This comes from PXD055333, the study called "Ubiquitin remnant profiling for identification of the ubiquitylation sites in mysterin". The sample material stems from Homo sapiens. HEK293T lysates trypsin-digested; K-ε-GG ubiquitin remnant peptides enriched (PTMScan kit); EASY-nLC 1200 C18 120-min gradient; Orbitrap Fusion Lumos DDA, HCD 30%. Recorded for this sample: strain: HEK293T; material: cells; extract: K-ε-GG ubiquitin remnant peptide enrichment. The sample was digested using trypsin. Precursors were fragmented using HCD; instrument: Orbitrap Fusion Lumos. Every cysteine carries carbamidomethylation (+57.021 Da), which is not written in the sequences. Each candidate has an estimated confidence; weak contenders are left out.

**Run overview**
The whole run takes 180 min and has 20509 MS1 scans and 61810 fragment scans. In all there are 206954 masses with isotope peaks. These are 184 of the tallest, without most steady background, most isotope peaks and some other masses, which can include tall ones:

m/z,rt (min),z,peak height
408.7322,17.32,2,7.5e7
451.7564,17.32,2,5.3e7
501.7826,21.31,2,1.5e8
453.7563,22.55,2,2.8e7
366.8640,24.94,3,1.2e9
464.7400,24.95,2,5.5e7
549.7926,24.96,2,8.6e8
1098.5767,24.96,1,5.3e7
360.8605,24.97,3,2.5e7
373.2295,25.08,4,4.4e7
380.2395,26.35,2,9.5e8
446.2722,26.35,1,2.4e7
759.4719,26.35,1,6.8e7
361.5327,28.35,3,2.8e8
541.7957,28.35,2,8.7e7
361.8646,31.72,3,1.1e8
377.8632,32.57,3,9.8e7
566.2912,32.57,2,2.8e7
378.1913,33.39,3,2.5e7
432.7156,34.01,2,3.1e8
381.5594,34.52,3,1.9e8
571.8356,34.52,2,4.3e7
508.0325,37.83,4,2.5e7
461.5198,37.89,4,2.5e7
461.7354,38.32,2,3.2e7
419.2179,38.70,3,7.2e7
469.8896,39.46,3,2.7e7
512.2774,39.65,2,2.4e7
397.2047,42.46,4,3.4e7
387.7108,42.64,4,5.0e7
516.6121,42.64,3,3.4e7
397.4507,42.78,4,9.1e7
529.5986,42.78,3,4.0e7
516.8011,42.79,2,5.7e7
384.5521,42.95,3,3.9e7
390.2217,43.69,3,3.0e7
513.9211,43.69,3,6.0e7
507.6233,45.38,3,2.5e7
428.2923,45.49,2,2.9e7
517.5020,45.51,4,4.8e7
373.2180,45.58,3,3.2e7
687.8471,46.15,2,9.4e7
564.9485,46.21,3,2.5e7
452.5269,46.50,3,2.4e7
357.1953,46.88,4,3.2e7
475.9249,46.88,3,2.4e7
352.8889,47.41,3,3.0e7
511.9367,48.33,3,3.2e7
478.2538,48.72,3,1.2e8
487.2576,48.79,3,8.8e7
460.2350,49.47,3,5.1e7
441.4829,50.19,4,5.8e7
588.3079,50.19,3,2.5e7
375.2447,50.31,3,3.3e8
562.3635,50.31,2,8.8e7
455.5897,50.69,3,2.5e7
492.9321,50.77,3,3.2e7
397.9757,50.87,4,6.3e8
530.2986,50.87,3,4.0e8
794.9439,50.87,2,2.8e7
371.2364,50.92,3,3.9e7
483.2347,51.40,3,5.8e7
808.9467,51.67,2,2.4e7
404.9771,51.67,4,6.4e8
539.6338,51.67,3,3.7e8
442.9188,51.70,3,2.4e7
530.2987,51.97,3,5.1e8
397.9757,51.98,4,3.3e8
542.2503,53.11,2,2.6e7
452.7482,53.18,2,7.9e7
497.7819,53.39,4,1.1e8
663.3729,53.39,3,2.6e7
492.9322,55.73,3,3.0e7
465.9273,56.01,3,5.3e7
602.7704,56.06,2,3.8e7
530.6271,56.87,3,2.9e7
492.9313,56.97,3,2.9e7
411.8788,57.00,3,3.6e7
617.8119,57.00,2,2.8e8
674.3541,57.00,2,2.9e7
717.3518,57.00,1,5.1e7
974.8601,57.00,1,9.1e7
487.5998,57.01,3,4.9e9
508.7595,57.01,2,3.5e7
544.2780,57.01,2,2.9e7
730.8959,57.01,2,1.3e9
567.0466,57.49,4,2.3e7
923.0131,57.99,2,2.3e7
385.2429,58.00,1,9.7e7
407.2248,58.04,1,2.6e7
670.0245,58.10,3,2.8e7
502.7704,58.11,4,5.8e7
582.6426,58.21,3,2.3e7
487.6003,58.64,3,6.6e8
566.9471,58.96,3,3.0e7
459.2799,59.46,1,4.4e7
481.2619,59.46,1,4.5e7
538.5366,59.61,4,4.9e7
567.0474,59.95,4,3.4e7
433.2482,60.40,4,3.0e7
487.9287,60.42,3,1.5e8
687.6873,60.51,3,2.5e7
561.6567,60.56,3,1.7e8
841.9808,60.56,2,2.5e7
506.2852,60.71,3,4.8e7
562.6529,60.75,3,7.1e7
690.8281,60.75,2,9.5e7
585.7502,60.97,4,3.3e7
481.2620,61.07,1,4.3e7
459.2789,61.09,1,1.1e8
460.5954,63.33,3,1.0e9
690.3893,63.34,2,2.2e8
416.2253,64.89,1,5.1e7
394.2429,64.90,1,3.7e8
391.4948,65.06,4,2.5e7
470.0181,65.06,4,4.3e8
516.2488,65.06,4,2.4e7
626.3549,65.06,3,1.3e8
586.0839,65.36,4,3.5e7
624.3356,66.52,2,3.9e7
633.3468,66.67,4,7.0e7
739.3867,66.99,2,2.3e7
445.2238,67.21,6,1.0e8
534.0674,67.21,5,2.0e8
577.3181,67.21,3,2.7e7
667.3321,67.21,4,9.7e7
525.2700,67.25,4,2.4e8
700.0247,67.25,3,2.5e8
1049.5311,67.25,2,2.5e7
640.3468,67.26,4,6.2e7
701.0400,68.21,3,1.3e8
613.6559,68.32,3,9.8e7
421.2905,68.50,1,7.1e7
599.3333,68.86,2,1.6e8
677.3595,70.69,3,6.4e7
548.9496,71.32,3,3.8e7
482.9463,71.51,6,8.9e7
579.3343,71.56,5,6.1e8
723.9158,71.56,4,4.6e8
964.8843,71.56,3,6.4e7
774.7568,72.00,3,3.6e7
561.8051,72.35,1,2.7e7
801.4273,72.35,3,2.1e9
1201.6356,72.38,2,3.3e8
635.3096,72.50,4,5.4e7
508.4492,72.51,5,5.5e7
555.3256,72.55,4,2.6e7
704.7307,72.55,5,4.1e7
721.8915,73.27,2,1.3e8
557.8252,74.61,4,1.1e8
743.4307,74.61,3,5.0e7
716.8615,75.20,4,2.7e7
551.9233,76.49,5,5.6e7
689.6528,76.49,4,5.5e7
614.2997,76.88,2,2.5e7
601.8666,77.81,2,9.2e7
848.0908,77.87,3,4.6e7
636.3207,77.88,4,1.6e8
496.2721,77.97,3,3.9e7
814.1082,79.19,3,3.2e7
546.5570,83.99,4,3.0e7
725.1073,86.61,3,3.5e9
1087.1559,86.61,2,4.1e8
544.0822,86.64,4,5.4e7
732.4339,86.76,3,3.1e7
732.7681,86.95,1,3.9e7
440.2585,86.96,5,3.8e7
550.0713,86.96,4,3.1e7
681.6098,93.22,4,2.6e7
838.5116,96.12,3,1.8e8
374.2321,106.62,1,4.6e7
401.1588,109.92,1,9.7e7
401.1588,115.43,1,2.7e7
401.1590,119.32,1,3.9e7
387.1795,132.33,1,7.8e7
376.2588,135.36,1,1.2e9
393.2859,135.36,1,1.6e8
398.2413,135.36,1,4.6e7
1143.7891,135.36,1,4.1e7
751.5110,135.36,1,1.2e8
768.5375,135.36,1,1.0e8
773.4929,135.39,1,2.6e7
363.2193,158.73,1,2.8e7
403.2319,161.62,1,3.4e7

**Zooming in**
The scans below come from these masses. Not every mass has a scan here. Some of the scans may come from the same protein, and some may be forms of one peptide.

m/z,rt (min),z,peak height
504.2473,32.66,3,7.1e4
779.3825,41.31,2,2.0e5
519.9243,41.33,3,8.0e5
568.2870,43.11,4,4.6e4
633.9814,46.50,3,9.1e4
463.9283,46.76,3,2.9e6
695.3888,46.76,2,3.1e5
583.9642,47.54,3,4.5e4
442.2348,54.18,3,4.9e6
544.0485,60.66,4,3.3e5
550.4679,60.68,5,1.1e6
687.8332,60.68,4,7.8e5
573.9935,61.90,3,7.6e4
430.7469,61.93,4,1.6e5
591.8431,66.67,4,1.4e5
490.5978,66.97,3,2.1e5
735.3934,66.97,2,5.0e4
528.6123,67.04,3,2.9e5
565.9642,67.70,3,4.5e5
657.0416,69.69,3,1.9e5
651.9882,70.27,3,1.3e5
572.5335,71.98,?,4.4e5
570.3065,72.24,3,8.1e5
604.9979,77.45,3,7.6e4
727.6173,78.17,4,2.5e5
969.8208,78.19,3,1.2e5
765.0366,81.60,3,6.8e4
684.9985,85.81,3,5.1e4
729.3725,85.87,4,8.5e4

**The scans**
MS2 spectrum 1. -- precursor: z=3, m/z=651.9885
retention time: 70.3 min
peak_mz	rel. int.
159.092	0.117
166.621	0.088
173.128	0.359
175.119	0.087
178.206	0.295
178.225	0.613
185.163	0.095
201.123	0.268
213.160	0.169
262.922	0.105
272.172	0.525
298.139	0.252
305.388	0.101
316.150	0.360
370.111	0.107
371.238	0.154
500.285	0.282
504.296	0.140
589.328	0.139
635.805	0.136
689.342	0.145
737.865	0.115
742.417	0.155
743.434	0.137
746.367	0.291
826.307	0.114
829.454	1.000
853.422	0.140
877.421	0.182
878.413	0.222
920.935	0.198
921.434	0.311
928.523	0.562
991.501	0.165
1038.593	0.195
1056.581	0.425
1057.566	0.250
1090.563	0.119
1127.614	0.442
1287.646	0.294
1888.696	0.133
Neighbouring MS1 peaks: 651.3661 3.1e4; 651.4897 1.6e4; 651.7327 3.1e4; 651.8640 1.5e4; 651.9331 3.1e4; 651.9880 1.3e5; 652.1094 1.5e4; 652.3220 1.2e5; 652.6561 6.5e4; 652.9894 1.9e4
Marked peaks:
173.128	a2
175.119	y1
201.123	b2
272.172	y2
298.139	b3-H2O
316.150	b3
371.238	y3
500.285	y4
737.865	y12-NH3^2
742.417	y5
746.367	y12^2
829.454	y6
877.421	y14^2
920.935	y15^2
921.434	y15^2 iso1
928.523	y7
1056.581	y8
1127.614	y9
1287.646	y10
ID: LSDFGFCAQVSK[GG]EVPR 0.99
Source protein: Serine/threonine-protein kinase PAK 4 (PAK4, O96013)

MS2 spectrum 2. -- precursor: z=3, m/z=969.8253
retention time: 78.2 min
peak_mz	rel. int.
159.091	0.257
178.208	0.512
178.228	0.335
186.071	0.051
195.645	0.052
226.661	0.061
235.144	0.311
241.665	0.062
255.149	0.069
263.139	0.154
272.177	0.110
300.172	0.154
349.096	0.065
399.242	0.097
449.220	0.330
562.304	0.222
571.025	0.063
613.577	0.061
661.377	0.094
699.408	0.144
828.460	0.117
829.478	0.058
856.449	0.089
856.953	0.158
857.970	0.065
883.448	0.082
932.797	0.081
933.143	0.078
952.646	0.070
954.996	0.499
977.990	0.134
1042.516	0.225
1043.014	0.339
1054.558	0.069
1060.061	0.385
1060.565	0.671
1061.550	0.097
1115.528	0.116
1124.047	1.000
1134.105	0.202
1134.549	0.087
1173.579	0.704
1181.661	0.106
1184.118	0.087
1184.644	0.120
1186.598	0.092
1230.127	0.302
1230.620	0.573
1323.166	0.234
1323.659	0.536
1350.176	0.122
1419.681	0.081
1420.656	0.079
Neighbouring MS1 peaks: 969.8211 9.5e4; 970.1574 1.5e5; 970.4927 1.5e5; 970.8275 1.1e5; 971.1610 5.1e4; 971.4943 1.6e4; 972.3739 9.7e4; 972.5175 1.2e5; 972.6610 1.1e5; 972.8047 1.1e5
Marked peaks:
159.091	imm(W)
235.144	a2
263.139	b2
272.177	int(WL-CO)
300.172	int(WL)
399.242	int(VWL)
449.220	b3
562.304	b4
661.377	b5
699.408	y6
828.460	y7
856.449	y13^2
856.953	y13^2 iso1
977.990	y15^2
1042.516	y16^2
1043.014	y16^2 iso1
1115.528	y17-NH3^2
1124.047	y17^2
1173.579	y18^2
1230.127	y19^2
1230.620	y19^2 iso1
1323.166	y20^2
1323.659	y20^2 iso1
ID: YVWLVYEQDRPLK[GG]CDEPILSNR 0.90
Source protein: Phosphatidylethanolamine-binding protein 1 (PEBP1, P30086)

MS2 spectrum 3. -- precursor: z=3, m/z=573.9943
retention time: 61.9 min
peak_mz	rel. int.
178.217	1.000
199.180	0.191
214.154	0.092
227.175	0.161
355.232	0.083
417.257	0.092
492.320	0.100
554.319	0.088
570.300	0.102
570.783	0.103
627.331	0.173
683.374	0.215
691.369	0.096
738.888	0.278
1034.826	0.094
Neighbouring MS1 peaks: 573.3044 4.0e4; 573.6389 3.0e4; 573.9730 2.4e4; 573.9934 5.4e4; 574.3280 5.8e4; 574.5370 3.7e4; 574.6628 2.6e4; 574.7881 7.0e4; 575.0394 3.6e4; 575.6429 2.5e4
Marked peaks:
199.180	a2
227.175	b2
355.232	b3
417.257	y2
554.319	y3
570.300	y8^2
683.374	y10^2
691.369	y4
738.888	y11-NH3^2
ID: ILQLLAETFHHK[GG]R 0.99
Source protein: tRNA (34-2'-O)-methyltransferase regulator WDR6 (WDR6, Q9NNW5)

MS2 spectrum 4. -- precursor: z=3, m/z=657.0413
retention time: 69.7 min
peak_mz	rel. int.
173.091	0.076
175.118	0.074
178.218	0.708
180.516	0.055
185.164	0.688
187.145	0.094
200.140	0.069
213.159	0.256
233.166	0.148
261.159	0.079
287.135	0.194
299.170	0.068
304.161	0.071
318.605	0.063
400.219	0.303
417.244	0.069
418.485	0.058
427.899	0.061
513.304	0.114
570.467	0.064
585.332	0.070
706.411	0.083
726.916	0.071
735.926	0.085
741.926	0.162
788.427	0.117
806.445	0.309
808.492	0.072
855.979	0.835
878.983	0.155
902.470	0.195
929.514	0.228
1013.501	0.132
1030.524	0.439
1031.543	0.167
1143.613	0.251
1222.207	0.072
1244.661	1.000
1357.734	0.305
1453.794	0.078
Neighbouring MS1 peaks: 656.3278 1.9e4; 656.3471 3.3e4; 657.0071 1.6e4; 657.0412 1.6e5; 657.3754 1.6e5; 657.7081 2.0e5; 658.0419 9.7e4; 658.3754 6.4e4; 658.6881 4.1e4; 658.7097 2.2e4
Marked peaks:
173.091	int(TA)
175.118	y1
185.164	a2
213.159	b2
287.135	y2-NH3
299.170	int(ANL)
304.161	y2
400.219	y3-NH3
417.244	y3
726.916	y11-H2O^2
735.926	y11^2
788.427	y5
808.492	b8-H2O
878.983	y14^2
902.470	y6
1013.501	y7-NH3
1030.524	y7
1143.613	y8
1244.661	y9
1357.734	y10
1453.794	y11-NH3
ID: LVTANLITIQNK[GG]ELER 0.99
Source protein: Arsenite methyltransferase (AS3MT, Q9HBK9)

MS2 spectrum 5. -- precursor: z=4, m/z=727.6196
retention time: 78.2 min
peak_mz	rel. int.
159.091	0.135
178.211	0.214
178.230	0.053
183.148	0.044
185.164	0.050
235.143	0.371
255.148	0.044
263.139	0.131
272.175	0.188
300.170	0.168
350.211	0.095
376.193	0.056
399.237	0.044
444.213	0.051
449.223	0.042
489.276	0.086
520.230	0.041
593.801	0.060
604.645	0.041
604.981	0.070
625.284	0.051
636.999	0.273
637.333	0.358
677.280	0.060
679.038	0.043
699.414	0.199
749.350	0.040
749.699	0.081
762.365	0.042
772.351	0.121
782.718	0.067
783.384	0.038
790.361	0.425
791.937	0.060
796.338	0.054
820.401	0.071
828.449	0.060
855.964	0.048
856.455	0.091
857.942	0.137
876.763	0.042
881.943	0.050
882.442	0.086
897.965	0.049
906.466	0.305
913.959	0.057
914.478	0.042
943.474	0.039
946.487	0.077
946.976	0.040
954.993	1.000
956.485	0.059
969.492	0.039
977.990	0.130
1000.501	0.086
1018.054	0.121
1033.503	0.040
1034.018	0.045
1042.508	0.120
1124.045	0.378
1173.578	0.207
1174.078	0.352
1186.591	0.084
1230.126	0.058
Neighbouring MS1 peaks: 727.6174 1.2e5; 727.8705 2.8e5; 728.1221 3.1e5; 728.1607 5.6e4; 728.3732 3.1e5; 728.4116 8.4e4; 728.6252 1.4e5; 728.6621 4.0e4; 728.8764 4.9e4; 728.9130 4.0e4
Same neutral mass as scan 2, at another charge and at about the same time. Recurring here: scan 2's y6, y7, y13^2, y15^2, y16^2, y17^2, y18^2 and y19^2.
Marked peaks:
159.091	imm(W)
235.143	a2
263.139	b2
350.211	y6^2
376.193	y3
399.237	int(VWL)
449.223	b3
489.276	y4
699.414	y6
749.699	y17^3
782.718	y18^3
828.449	y7
856.455	y13^2
882.442	y20^3
913.959	y14^2
943.474	y8
977.990	y15^2
1033.503	y16-H2O^2
1042.508	y16^2
1124.045	y17^2
1173.578	y18^2
1174.078	y18^2 iso1
1230.126	y19^2
ID: YVWLVYEQDRPLK[GG]CDEPILSNR 0.99
Source protein: Phosphatidylethanolamine-binding protein 1 (PEBP1, P30086)

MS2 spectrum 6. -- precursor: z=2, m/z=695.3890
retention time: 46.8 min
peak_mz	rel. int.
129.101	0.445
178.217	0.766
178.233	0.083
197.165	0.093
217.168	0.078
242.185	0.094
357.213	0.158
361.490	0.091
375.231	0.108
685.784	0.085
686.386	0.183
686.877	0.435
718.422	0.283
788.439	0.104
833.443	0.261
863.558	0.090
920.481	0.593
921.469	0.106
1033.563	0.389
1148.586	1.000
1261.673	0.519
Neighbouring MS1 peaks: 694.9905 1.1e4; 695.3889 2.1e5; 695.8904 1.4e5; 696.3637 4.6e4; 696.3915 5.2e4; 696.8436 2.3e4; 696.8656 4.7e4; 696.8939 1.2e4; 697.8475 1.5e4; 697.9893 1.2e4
Marked peaks:
242.185	b2
357.213	b3
375.231	y3
686.386	prec-H2O^2
686.877	prec-NH3^2
718.422	y5
833.443	y6
920.481	y7
1033.563	y8
1148.586	y9
1261.673	y10
ID: KLDLSDTK[GG]SIR 0.99
Source protein: Retinol dehydrogenase 11 (RDH11, Q8TC12) (or a close relative)

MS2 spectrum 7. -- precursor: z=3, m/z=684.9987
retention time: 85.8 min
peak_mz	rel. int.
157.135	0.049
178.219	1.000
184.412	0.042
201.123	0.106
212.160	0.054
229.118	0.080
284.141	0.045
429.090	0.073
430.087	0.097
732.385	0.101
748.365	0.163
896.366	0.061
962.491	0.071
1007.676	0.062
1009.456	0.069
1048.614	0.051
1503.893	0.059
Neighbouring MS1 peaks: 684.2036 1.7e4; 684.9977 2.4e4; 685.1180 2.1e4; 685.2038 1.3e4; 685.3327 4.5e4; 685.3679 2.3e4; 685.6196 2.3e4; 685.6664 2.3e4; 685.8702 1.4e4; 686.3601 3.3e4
Marked peaks:
201.123	a2
229.118	b2
748.365	y12^2
896.366	y8
1009.456	y9
ID: DIITDPFK[GG]LAEESDSMK 0.90
Source protein: Arsenite methyltransferase (AS3MT, Q9HBK9)

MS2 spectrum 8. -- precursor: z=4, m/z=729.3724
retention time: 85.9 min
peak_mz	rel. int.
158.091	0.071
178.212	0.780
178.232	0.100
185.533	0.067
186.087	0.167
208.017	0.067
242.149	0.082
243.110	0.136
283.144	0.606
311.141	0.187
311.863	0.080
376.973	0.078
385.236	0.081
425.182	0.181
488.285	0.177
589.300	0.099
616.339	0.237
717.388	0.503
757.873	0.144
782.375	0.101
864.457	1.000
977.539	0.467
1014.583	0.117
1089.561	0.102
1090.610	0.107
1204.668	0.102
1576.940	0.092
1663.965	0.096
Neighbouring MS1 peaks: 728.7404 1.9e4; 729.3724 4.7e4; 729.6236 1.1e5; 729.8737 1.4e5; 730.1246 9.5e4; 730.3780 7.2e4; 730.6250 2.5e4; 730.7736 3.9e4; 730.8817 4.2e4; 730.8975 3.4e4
Marked peaks:
158.091	y1-NH3
186.087	int(NA)
242.149	int(AGL)
243.110	int(NAG)
283.144	a2
311.141	b2
425.182	b3
488.285	y4
616.339	y5
717.388	y6
864.457	y7
977.539	y8
1089.561	y17^2
1204.668	y10
ID: FYNAGLAYCHSK[GG]LANILFTQELAR 0.90
Source protein: Retinol dehydrogenase 11 (RDH11, Q8TC12)

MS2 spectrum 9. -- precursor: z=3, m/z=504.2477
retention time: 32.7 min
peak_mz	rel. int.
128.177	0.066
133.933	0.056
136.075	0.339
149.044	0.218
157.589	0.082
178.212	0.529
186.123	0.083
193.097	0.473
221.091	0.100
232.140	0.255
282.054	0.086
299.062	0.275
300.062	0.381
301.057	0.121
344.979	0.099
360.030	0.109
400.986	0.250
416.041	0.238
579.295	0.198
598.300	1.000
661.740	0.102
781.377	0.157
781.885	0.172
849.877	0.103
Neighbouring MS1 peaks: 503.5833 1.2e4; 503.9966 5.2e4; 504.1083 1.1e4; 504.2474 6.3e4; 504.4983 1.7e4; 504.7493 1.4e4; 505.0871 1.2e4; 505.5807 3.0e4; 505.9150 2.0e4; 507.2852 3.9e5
Marked peaks: none made
ID: none found

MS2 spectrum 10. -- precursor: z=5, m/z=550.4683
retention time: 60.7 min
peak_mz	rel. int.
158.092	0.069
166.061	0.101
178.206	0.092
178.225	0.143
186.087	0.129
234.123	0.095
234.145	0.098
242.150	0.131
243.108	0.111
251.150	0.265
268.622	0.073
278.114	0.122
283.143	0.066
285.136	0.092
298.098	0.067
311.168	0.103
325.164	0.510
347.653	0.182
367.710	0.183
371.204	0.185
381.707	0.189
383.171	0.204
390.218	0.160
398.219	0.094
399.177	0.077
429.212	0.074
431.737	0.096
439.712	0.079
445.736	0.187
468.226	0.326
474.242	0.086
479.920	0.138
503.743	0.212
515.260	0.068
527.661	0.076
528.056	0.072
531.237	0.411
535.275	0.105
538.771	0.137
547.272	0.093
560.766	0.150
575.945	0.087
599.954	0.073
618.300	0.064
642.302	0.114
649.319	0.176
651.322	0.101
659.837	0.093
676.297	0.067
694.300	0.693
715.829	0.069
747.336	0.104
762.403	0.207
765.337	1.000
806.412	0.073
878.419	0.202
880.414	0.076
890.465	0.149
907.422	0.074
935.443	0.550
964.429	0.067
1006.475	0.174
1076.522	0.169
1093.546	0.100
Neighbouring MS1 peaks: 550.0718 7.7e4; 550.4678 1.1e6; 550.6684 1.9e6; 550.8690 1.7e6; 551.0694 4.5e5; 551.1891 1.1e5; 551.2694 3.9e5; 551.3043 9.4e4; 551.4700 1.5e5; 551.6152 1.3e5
Marked peaks:
158.092	int(QG-CO)
186.087	int(QG)
234.145	y2
242.150	int(LQ)
243.108	int(NAG)
251.150	b2
278.114	int(YN)
285.136	int(HF)
298.098	int(CH)
325.164	b5^2
347.653	y5^2
371.204	y3
381.707	b6^2
383.171	y6^2
398.219	b3
399.177	int(FHN)
429.212	int(GEK[GG])
439.712	y7^2
445.736	b7^2
468.226	y8^2
474.242	b8^2
503.743	y9^2
531.237	y4
535.275	b4
538.771	b9^2
560.766	y10^2
642.302	y11^2
649.319	b5
651.322	b10-NH3^2
659.837	b10^2
694.300	y5
715.829	y12^2
762.403	b6
765.337	y6
878.419	y7
890.465	b7
935.443	y8
1006.475	y9
1076.522	b9
ID: IHFHNLQGEK[GG]FYNAGLAYCHSK 0.99
Source protein: Retinol dehydrogenase 11 (RDH11, Q8TC12)

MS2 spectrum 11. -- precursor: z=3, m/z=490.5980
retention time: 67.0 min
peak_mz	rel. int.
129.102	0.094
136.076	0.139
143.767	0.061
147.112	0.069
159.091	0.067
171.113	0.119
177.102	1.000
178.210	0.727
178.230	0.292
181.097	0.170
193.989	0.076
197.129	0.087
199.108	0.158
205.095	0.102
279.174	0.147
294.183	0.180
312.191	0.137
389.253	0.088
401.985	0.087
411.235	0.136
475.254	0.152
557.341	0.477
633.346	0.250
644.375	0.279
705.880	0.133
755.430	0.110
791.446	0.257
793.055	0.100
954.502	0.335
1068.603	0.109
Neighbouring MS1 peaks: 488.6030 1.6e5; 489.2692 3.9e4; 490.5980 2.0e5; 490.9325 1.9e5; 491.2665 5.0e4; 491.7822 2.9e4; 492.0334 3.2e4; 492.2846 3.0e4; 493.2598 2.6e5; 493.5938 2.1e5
Marked peaks:
129.102	y1-H2O
136.076	imm(Y)
147.112	y1
171.113	int(PT-CO)
177.102	a2
181.097	int(PT-H2O)
199.108	int(PT)
205.095	b2
279.174	y5^2
294.183	int(PTI-H2O)
312.191	int(PTI)
389.253	y3
411.235	int(PANK)
475.254	int(PTIY)
557.341	y5
633.346	y11^2
644.375	y6
791.446	y7
954.502	y8
ID: GFPTIYFSPANKK 0.99
Source protein: Protein disulfide-isomerase A3 (PDIA3, P30101)

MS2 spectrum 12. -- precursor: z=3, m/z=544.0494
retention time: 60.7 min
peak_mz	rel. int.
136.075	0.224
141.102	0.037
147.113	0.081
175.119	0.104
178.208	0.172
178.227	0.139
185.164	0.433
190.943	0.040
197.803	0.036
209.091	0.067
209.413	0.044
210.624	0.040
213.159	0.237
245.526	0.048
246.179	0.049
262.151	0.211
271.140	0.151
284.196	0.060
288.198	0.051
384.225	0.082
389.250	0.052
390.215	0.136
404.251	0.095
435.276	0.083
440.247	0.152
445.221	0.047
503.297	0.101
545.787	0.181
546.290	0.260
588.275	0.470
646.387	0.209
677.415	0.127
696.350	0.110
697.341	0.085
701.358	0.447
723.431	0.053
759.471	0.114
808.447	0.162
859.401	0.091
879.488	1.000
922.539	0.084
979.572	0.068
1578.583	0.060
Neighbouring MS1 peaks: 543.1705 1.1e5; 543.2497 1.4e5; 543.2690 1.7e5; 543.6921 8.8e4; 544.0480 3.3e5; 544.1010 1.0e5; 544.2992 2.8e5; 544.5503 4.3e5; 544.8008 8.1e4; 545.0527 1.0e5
Marked peaks: none made
ID: no peptide assigned

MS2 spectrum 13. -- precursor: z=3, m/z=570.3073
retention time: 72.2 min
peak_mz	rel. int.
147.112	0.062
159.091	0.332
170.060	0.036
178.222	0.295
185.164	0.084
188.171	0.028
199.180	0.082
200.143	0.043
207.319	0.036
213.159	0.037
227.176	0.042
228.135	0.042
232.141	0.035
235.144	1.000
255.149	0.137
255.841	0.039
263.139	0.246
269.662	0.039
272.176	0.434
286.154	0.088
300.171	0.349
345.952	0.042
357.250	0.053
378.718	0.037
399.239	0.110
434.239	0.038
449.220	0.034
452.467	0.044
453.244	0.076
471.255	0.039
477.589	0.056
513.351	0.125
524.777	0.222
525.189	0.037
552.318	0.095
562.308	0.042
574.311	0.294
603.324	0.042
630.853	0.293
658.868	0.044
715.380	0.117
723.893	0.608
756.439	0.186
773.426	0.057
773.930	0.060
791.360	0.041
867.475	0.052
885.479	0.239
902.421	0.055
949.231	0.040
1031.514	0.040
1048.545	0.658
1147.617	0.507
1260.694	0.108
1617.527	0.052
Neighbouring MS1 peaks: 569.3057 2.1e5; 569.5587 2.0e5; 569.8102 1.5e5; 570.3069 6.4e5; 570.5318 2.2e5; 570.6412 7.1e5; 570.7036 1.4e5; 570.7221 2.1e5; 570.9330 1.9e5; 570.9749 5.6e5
Relative to scan 5, the neutral mass is about 1198.55 Da lighter. Recurring here: scan 5's b2 and b3. Moved by the same mass, divided by the ion's charge: scan 5's y15^2 to 378.718 (y6^2 here), y17^2 to 524.777 (y8^2 here), y18^2 to 574.311 (y9^2 here), y19^2 to 630.853 (y10^2 here).
Marked peaks:
147.112	y1
159.091	imm(W)
185.164	int(LV-CO)
213.159	int(LV)
235.144	a2
263.139	b2
272.176	int(WL-CO)
286.154	int(VW)
300.171	int(WL)
357.250	y3
378.718	y6^2
399.239	int(VWL)
434.239	y7-H2O^2
449.220	b3
513.351	y4
524.777	y8^2
562.308	b4
574.311	y9^2
630.853	y10^2
715.380	y11-NH3^2
723.893	y11^2
756.439	y6
773.426	y12^2
773.930	y12^2 iso1
867.475	y7-H2O
885.479	y7
1031.514	y8-NH3
1048.545	y8
1147.617	y9
1260.694	y10
ID: YVWLVYEQDRPLK 0.99
Source protein: Phosphatidylethanolamine-binding protein 1 (PEBP1, P30086)

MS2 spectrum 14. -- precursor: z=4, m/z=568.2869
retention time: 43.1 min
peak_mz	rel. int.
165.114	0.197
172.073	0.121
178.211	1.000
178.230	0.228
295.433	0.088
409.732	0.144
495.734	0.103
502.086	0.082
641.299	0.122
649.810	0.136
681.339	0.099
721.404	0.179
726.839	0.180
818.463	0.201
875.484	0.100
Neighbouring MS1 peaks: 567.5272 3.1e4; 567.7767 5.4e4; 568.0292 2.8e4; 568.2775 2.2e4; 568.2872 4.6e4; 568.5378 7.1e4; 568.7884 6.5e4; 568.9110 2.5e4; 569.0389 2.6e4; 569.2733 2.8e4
Marked peaks:
172.073	b2
409.732	y8^2
641.299	b11-NH3^2
649.810	b11^2
721.404	y7
726.839	b13^2
818.463	y8
875.484	y9
ID: GNAK[GG]KPQEEDSPGPSTSSVLK 0.50 / GNAKK[GG]PQEEDSPGPSTSSVLK 0.40
Positional isomers that this scan does not fully resolve.
Source protein: Selenoprotein S (SELENOS, Q9BQE4)

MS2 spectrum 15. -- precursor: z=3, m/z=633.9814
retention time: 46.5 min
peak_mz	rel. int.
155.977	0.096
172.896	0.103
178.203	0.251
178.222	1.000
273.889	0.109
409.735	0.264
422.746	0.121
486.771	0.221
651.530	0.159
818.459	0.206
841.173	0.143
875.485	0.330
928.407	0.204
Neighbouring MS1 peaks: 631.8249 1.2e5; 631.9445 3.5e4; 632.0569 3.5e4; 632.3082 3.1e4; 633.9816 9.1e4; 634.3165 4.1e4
Marked peaks:
409.735	y8^2
486.771	y10^2
818.459	y8
875.485	y9
928.407	b7
ID: K[GG]PQEEDSPGPSTSSVLK 0.60 / none of these 0.40
Source protein: Selenoprotein S (SELENOS, Q9BQE4), if the peptide is right

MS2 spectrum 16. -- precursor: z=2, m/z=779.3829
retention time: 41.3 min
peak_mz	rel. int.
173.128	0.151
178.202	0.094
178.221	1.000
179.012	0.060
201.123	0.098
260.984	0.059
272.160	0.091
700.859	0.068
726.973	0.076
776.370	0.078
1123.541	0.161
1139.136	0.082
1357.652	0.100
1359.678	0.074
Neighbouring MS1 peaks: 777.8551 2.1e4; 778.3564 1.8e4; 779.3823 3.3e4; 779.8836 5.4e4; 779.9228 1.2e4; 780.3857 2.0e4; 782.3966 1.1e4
Marked peaks:
173.128	a2
201.123	b2
272.160	b3
1123.541	y9
1357.652	y11
ID: TVAYTEQK[GG]MTSGK 0.85 / none of these 0.15
Source protein: Protein disulfide-isomerase A3 (PDIA3, P30101)

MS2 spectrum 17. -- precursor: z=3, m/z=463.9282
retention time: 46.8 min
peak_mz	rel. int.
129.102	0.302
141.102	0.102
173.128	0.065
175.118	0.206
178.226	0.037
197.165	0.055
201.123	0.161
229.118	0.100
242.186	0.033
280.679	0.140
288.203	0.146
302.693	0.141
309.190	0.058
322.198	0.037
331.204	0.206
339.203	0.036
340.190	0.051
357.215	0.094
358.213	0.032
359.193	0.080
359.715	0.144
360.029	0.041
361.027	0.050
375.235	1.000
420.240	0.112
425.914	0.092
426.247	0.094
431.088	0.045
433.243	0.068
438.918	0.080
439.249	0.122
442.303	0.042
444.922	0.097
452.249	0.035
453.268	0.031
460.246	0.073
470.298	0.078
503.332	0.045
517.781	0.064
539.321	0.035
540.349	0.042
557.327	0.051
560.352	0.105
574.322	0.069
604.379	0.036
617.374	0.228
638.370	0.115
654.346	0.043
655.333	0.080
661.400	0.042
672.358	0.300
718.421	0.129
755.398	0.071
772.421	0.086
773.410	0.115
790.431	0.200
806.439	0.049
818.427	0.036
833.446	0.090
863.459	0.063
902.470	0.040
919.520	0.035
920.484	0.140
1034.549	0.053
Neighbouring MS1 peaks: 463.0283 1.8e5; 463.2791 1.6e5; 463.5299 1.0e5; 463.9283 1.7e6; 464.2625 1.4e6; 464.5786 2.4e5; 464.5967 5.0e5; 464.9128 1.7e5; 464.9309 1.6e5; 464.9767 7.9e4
Same neutral mass as scan 6, in a different charge state and at about the same time. Recurring here: scan 6's b2, b3, y3, y5, y6 and y7.
Marked peaks:
173.128	int(LS-CO)
175.118	y1
201.123	int(LS)
229.118	int(LD)
242.186	b2
288.203	y2
309.190	y4^2
339.203	b3-H2O
340.190	b3-NH3
357.215	b3
358.213	y3-NH3
359.715	y5^2
375.235	y3
442.303	a4
453.268	b4-NH3
470.298	b4
539.321	b5-H2O
557.327	b5
617.374	y4
654.346	b6-H2O
655.333	b6-NH3
672.358	b6
718.421	y5
755.398	b7-H2O
773.410	b7
833.446	y6
902.470	y7-H2O
920.484	y7
ID: KLDLSDTK[GG]SIR 0.99
Source protein: Retinol dehydrogenase 11 (RDH11, Q8TC12) (or a close relative)

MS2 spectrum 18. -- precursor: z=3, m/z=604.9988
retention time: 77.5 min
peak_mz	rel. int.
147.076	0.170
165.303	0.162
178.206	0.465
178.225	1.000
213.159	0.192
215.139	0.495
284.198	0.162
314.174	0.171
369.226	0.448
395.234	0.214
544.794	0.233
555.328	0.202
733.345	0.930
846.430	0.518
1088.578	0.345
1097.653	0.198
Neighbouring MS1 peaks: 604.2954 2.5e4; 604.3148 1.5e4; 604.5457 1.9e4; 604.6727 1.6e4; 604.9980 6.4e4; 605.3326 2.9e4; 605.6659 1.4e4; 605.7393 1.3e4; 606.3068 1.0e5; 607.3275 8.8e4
Marked peaks:
213.159	int(VL)
215.139	a2
284.198	int(LAV)
314.174	b3
369.226	y3
395.234	b4-H2O
544.794	y8^2
555.328	int(LAQK[GG])
733.345	y6
846.430	y7
1088.578	y8
ID: ELAVLAQK[GG]IGFCPPR 0.90
Source protein: Arsenite methyltransferase (AS3MT, Q9HBK9)

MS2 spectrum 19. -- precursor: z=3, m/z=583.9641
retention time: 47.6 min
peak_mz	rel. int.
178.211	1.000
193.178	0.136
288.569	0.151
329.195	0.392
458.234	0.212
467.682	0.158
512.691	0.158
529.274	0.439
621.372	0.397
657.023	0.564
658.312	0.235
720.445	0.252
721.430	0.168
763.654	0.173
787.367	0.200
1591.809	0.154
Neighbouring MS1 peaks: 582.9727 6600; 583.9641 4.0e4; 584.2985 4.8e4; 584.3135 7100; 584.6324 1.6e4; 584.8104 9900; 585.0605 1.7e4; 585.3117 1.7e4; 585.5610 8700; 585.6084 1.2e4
Marked peaks:
329.195	y3
458.234	y4
529.274	y5
621.372	b5
658.312	y6
720.445	b6
787.367	y7
ID: K[GG]APPLVENEEAEPGR 0.99
Source protein: PDZ domain-containing protein GIPC1 (GIPC1, O14908)

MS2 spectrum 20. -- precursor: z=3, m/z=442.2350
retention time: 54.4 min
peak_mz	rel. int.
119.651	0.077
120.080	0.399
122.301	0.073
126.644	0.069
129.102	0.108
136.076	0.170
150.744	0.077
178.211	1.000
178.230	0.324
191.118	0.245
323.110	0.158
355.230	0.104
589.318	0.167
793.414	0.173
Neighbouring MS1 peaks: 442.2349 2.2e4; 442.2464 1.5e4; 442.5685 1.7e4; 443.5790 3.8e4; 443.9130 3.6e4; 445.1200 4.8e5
Marked peaks:
120.080	imm(F)
129.102	y1-H2O
191.118	a2
589.318	b5
793.414	y7
ID: AFAK[GG]GFLAEEK 0.60 / none of these 0.40
Source protein: Retinol dehydrogenase 11 (RDH11, Q8TC12), if the peptide is right

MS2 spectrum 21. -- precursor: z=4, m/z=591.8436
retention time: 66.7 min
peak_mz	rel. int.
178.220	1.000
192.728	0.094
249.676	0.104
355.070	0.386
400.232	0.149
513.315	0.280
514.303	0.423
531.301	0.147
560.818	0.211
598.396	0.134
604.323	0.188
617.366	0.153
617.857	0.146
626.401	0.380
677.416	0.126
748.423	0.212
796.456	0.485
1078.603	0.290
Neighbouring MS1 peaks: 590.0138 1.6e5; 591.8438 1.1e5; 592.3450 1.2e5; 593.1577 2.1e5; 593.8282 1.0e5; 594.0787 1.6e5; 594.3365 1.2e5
Marked peaks:
400.232	b4
513.315	b5
514.303	y6
531.301	y15^3
626.401	b6
796.456	y15^2
ID: RGSVLLFPSRPGLLK[GG]DPGVGGK 0.60 / none of these 0.40
Source protein: tRNA (34-2'-O)-methyltransferase regulator WDR6 (WDR6, Q9NNW5), if the peptide is right

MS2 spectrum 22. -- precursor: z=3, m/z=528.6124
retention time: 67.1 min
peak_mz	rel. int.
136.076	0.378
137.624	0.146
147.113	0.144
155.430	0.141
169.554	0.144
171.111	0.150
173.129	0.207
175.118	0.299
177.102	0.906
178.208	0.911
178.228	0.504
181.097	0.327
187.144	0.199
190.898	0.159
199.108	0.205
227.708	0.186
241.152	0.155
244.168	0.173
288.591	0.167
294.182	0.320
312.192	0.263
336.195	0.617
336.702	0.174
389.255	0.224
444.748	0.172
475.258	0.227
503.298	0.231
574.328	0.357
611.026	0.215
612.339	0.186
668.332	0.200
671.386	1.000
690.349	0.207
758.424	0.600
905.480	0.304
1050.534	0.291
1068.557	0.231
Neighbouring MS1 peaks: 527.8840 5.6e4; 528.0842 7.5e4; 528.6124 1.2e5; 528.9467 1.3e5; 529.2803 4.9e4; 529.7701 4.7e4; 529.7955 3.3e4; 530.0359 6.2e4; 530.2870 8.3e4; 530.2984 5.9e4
Compared with scan 11, the neutral mass is about 114.04 Da heavier. Recurring here: scan 11's y1. Moved by the same mass, divided by the ion's charge: that scan's y3 to 503.298, y5 to 671.386, y5^2 to 336.195, y6 to 758.424, y7 to 905.480.
Marked peaks:
136.076	imm(Y)
147.113	y1
177.102	a2
181.097	int(PT-H2O)
199.108	int(PT)
294.182	int(PTI-H2O)
312.192	int(PTI)
336.195	y5^2
389.255	y2
475.258	int(PTIY)
503.298	y3
574.328	y4
671.386	y5
758.424	y6
905.480	y7
1050.534	y8-H2O
1068.557	y8
ID: GFPTIYFSPANK[GG]K 0.90 / GFPTIYFSPANKK[GG] 0.05
Positional isomers that this scan does not fully resolve.
Source protein: Protein disulfide-isomerase A3 (PDIA3, P30101)

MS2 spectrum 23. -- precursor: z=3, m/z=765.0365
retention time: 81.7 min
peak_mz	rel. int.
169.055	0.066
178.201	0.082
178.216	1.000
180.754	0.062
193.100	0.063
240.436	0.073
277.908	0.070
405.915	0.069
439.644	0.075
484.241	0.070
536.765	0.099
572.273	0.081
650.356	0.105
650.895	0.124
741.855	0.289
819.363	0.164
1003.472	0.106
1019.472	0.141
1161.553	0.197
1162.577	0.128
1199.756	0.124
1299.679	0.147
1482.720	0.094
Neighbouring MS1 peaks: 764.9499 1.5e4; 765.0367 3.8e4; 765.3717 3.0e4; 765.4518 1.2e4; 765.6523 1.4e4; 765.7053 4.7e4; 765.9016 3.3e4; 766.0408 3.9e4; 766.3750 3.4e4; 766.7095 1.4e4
Marked peaks:
536.765	b10-H2O^2
572.273	b11-H2O^2
819.363	b7
1003.472	b9
1019.472	y9
1161.553	b11
ID: DRPSFSEIASALGDSTVDSK[GG]P 0.60 / none of these 0.40
Source protein: Inactive tyrosine-protein kinase 7 (PTK7, Q13308), if the peptide is right

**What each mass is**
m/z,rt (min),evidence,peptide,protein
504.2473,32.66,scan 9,not assigned,-
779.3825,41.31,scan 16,TVAYTEQK[GG]MTSGK,PDIA3
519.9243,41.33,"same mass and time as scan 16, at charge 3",TVAYTEQK[GG]MTSGK,PDIA3
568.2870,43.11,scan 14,GNAK[GG]KPQEEDSPGPSTSSVLK (site uncertain),SELENOS
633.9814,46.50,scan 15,K[GG]PQEEDSPGPSTSSVLK (uncertain),"SELENOS, if the peptide is right"
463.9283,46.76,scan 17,KLDLSDTK[GG]SIR,RDH11 (or a close relative)
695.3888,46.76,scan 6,KLDLSDTK[GG]SIR,RDH11 (or a close relative)
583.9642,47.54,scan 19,K[GG]APPLVENEEAEPGR,GIPC1
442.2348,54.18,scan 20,AFAK[GG]GFLAEEK (uncertain),"RDH11, if the peptide is right"
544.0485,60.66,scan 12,not assigned,-
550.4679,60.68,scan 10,IHFHNLQGEK[GG]FYNAGLAYCHSK,RDH11
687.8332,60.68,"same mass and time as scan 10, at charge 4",IHFHNLQGEK[GG]FYNAGLAYCHSK,RDH11
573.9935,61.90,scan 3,ILQLLAETFHHK[GG]R,WDR6
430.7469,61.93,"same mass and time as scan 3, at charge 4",ILQLLAETFHHK[GG]R,WDR6
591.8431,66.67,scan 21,RGSVLLFPSRPGLLK[GG]DPGVGGK (uncertain),"WDR6, if the peptide is right"
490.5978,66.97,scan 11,GFPTIYFSPANKK,PDIA3
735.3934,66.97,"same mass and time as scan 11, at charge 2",GFPTIYFSPANKK,PDIA3
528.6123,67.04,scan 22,GFPTIYFSPANK[GG]K (site uncertain),PDIA3
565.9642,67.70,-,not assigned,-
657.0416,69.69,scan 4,LVTANLITIQNK[GG]ELER,AS3MT
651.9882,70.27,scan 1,LSDFGFCAQVSK[GG]EVPR,PAK4
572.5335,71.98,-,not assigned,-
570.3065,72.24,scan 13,YVWLVYEQDRPLK,PEBP1
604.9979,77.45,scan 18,ELAVLAQK[GG]IGFCPPR,AS3MT
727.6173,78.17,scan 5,YVWLVYEQDRPLK[GG]CDEPILSNR,PEBP1
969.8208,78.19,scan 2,YVWLVYEQDRPLK[GG]CDEPILSNR,PEBP1
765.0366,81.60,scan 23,DRPSFSEIASALGDSTVDSK[GG]P (uncertain),"PTK7, if the peptide is right"
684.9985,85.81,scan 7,DIITDPFK[GG]LAEESDSMK,AS3MT
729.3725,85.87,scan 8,FYNAGLAYCHSK[GG]LANILFTQELAR,RDH11

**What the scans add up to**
- Scans 2, 5 and 13: 2 peptides of Phosphatidylethanolamine-binding protein 1 (PEBP1, P30086). These scans cover residues 120-141 of its 187 residues.
- Scans 4, 7 and 18: 3 peptides of Arsenite methyltransferase (AS3MT, Q9HBK9). These scans cover residues 215-245 and 341-357 of its 375 residues.
- Scans 6, 8, 10 and 17: 3 peptides of Retinol dehydrogenase 11 (RDH11, Q8TC12). These scans cover residues 98-108 and 185-218 of its 318 residues. 1 of the peptides could also come from a close relative. Scan 20 may belong here too.
- Scans 11, 16 and 22: 2 peptides of Protein disulfide-isomerase A3 (PDIA3, P30101). These scans cover residues 219-231 and 449-461 of its 505 residues.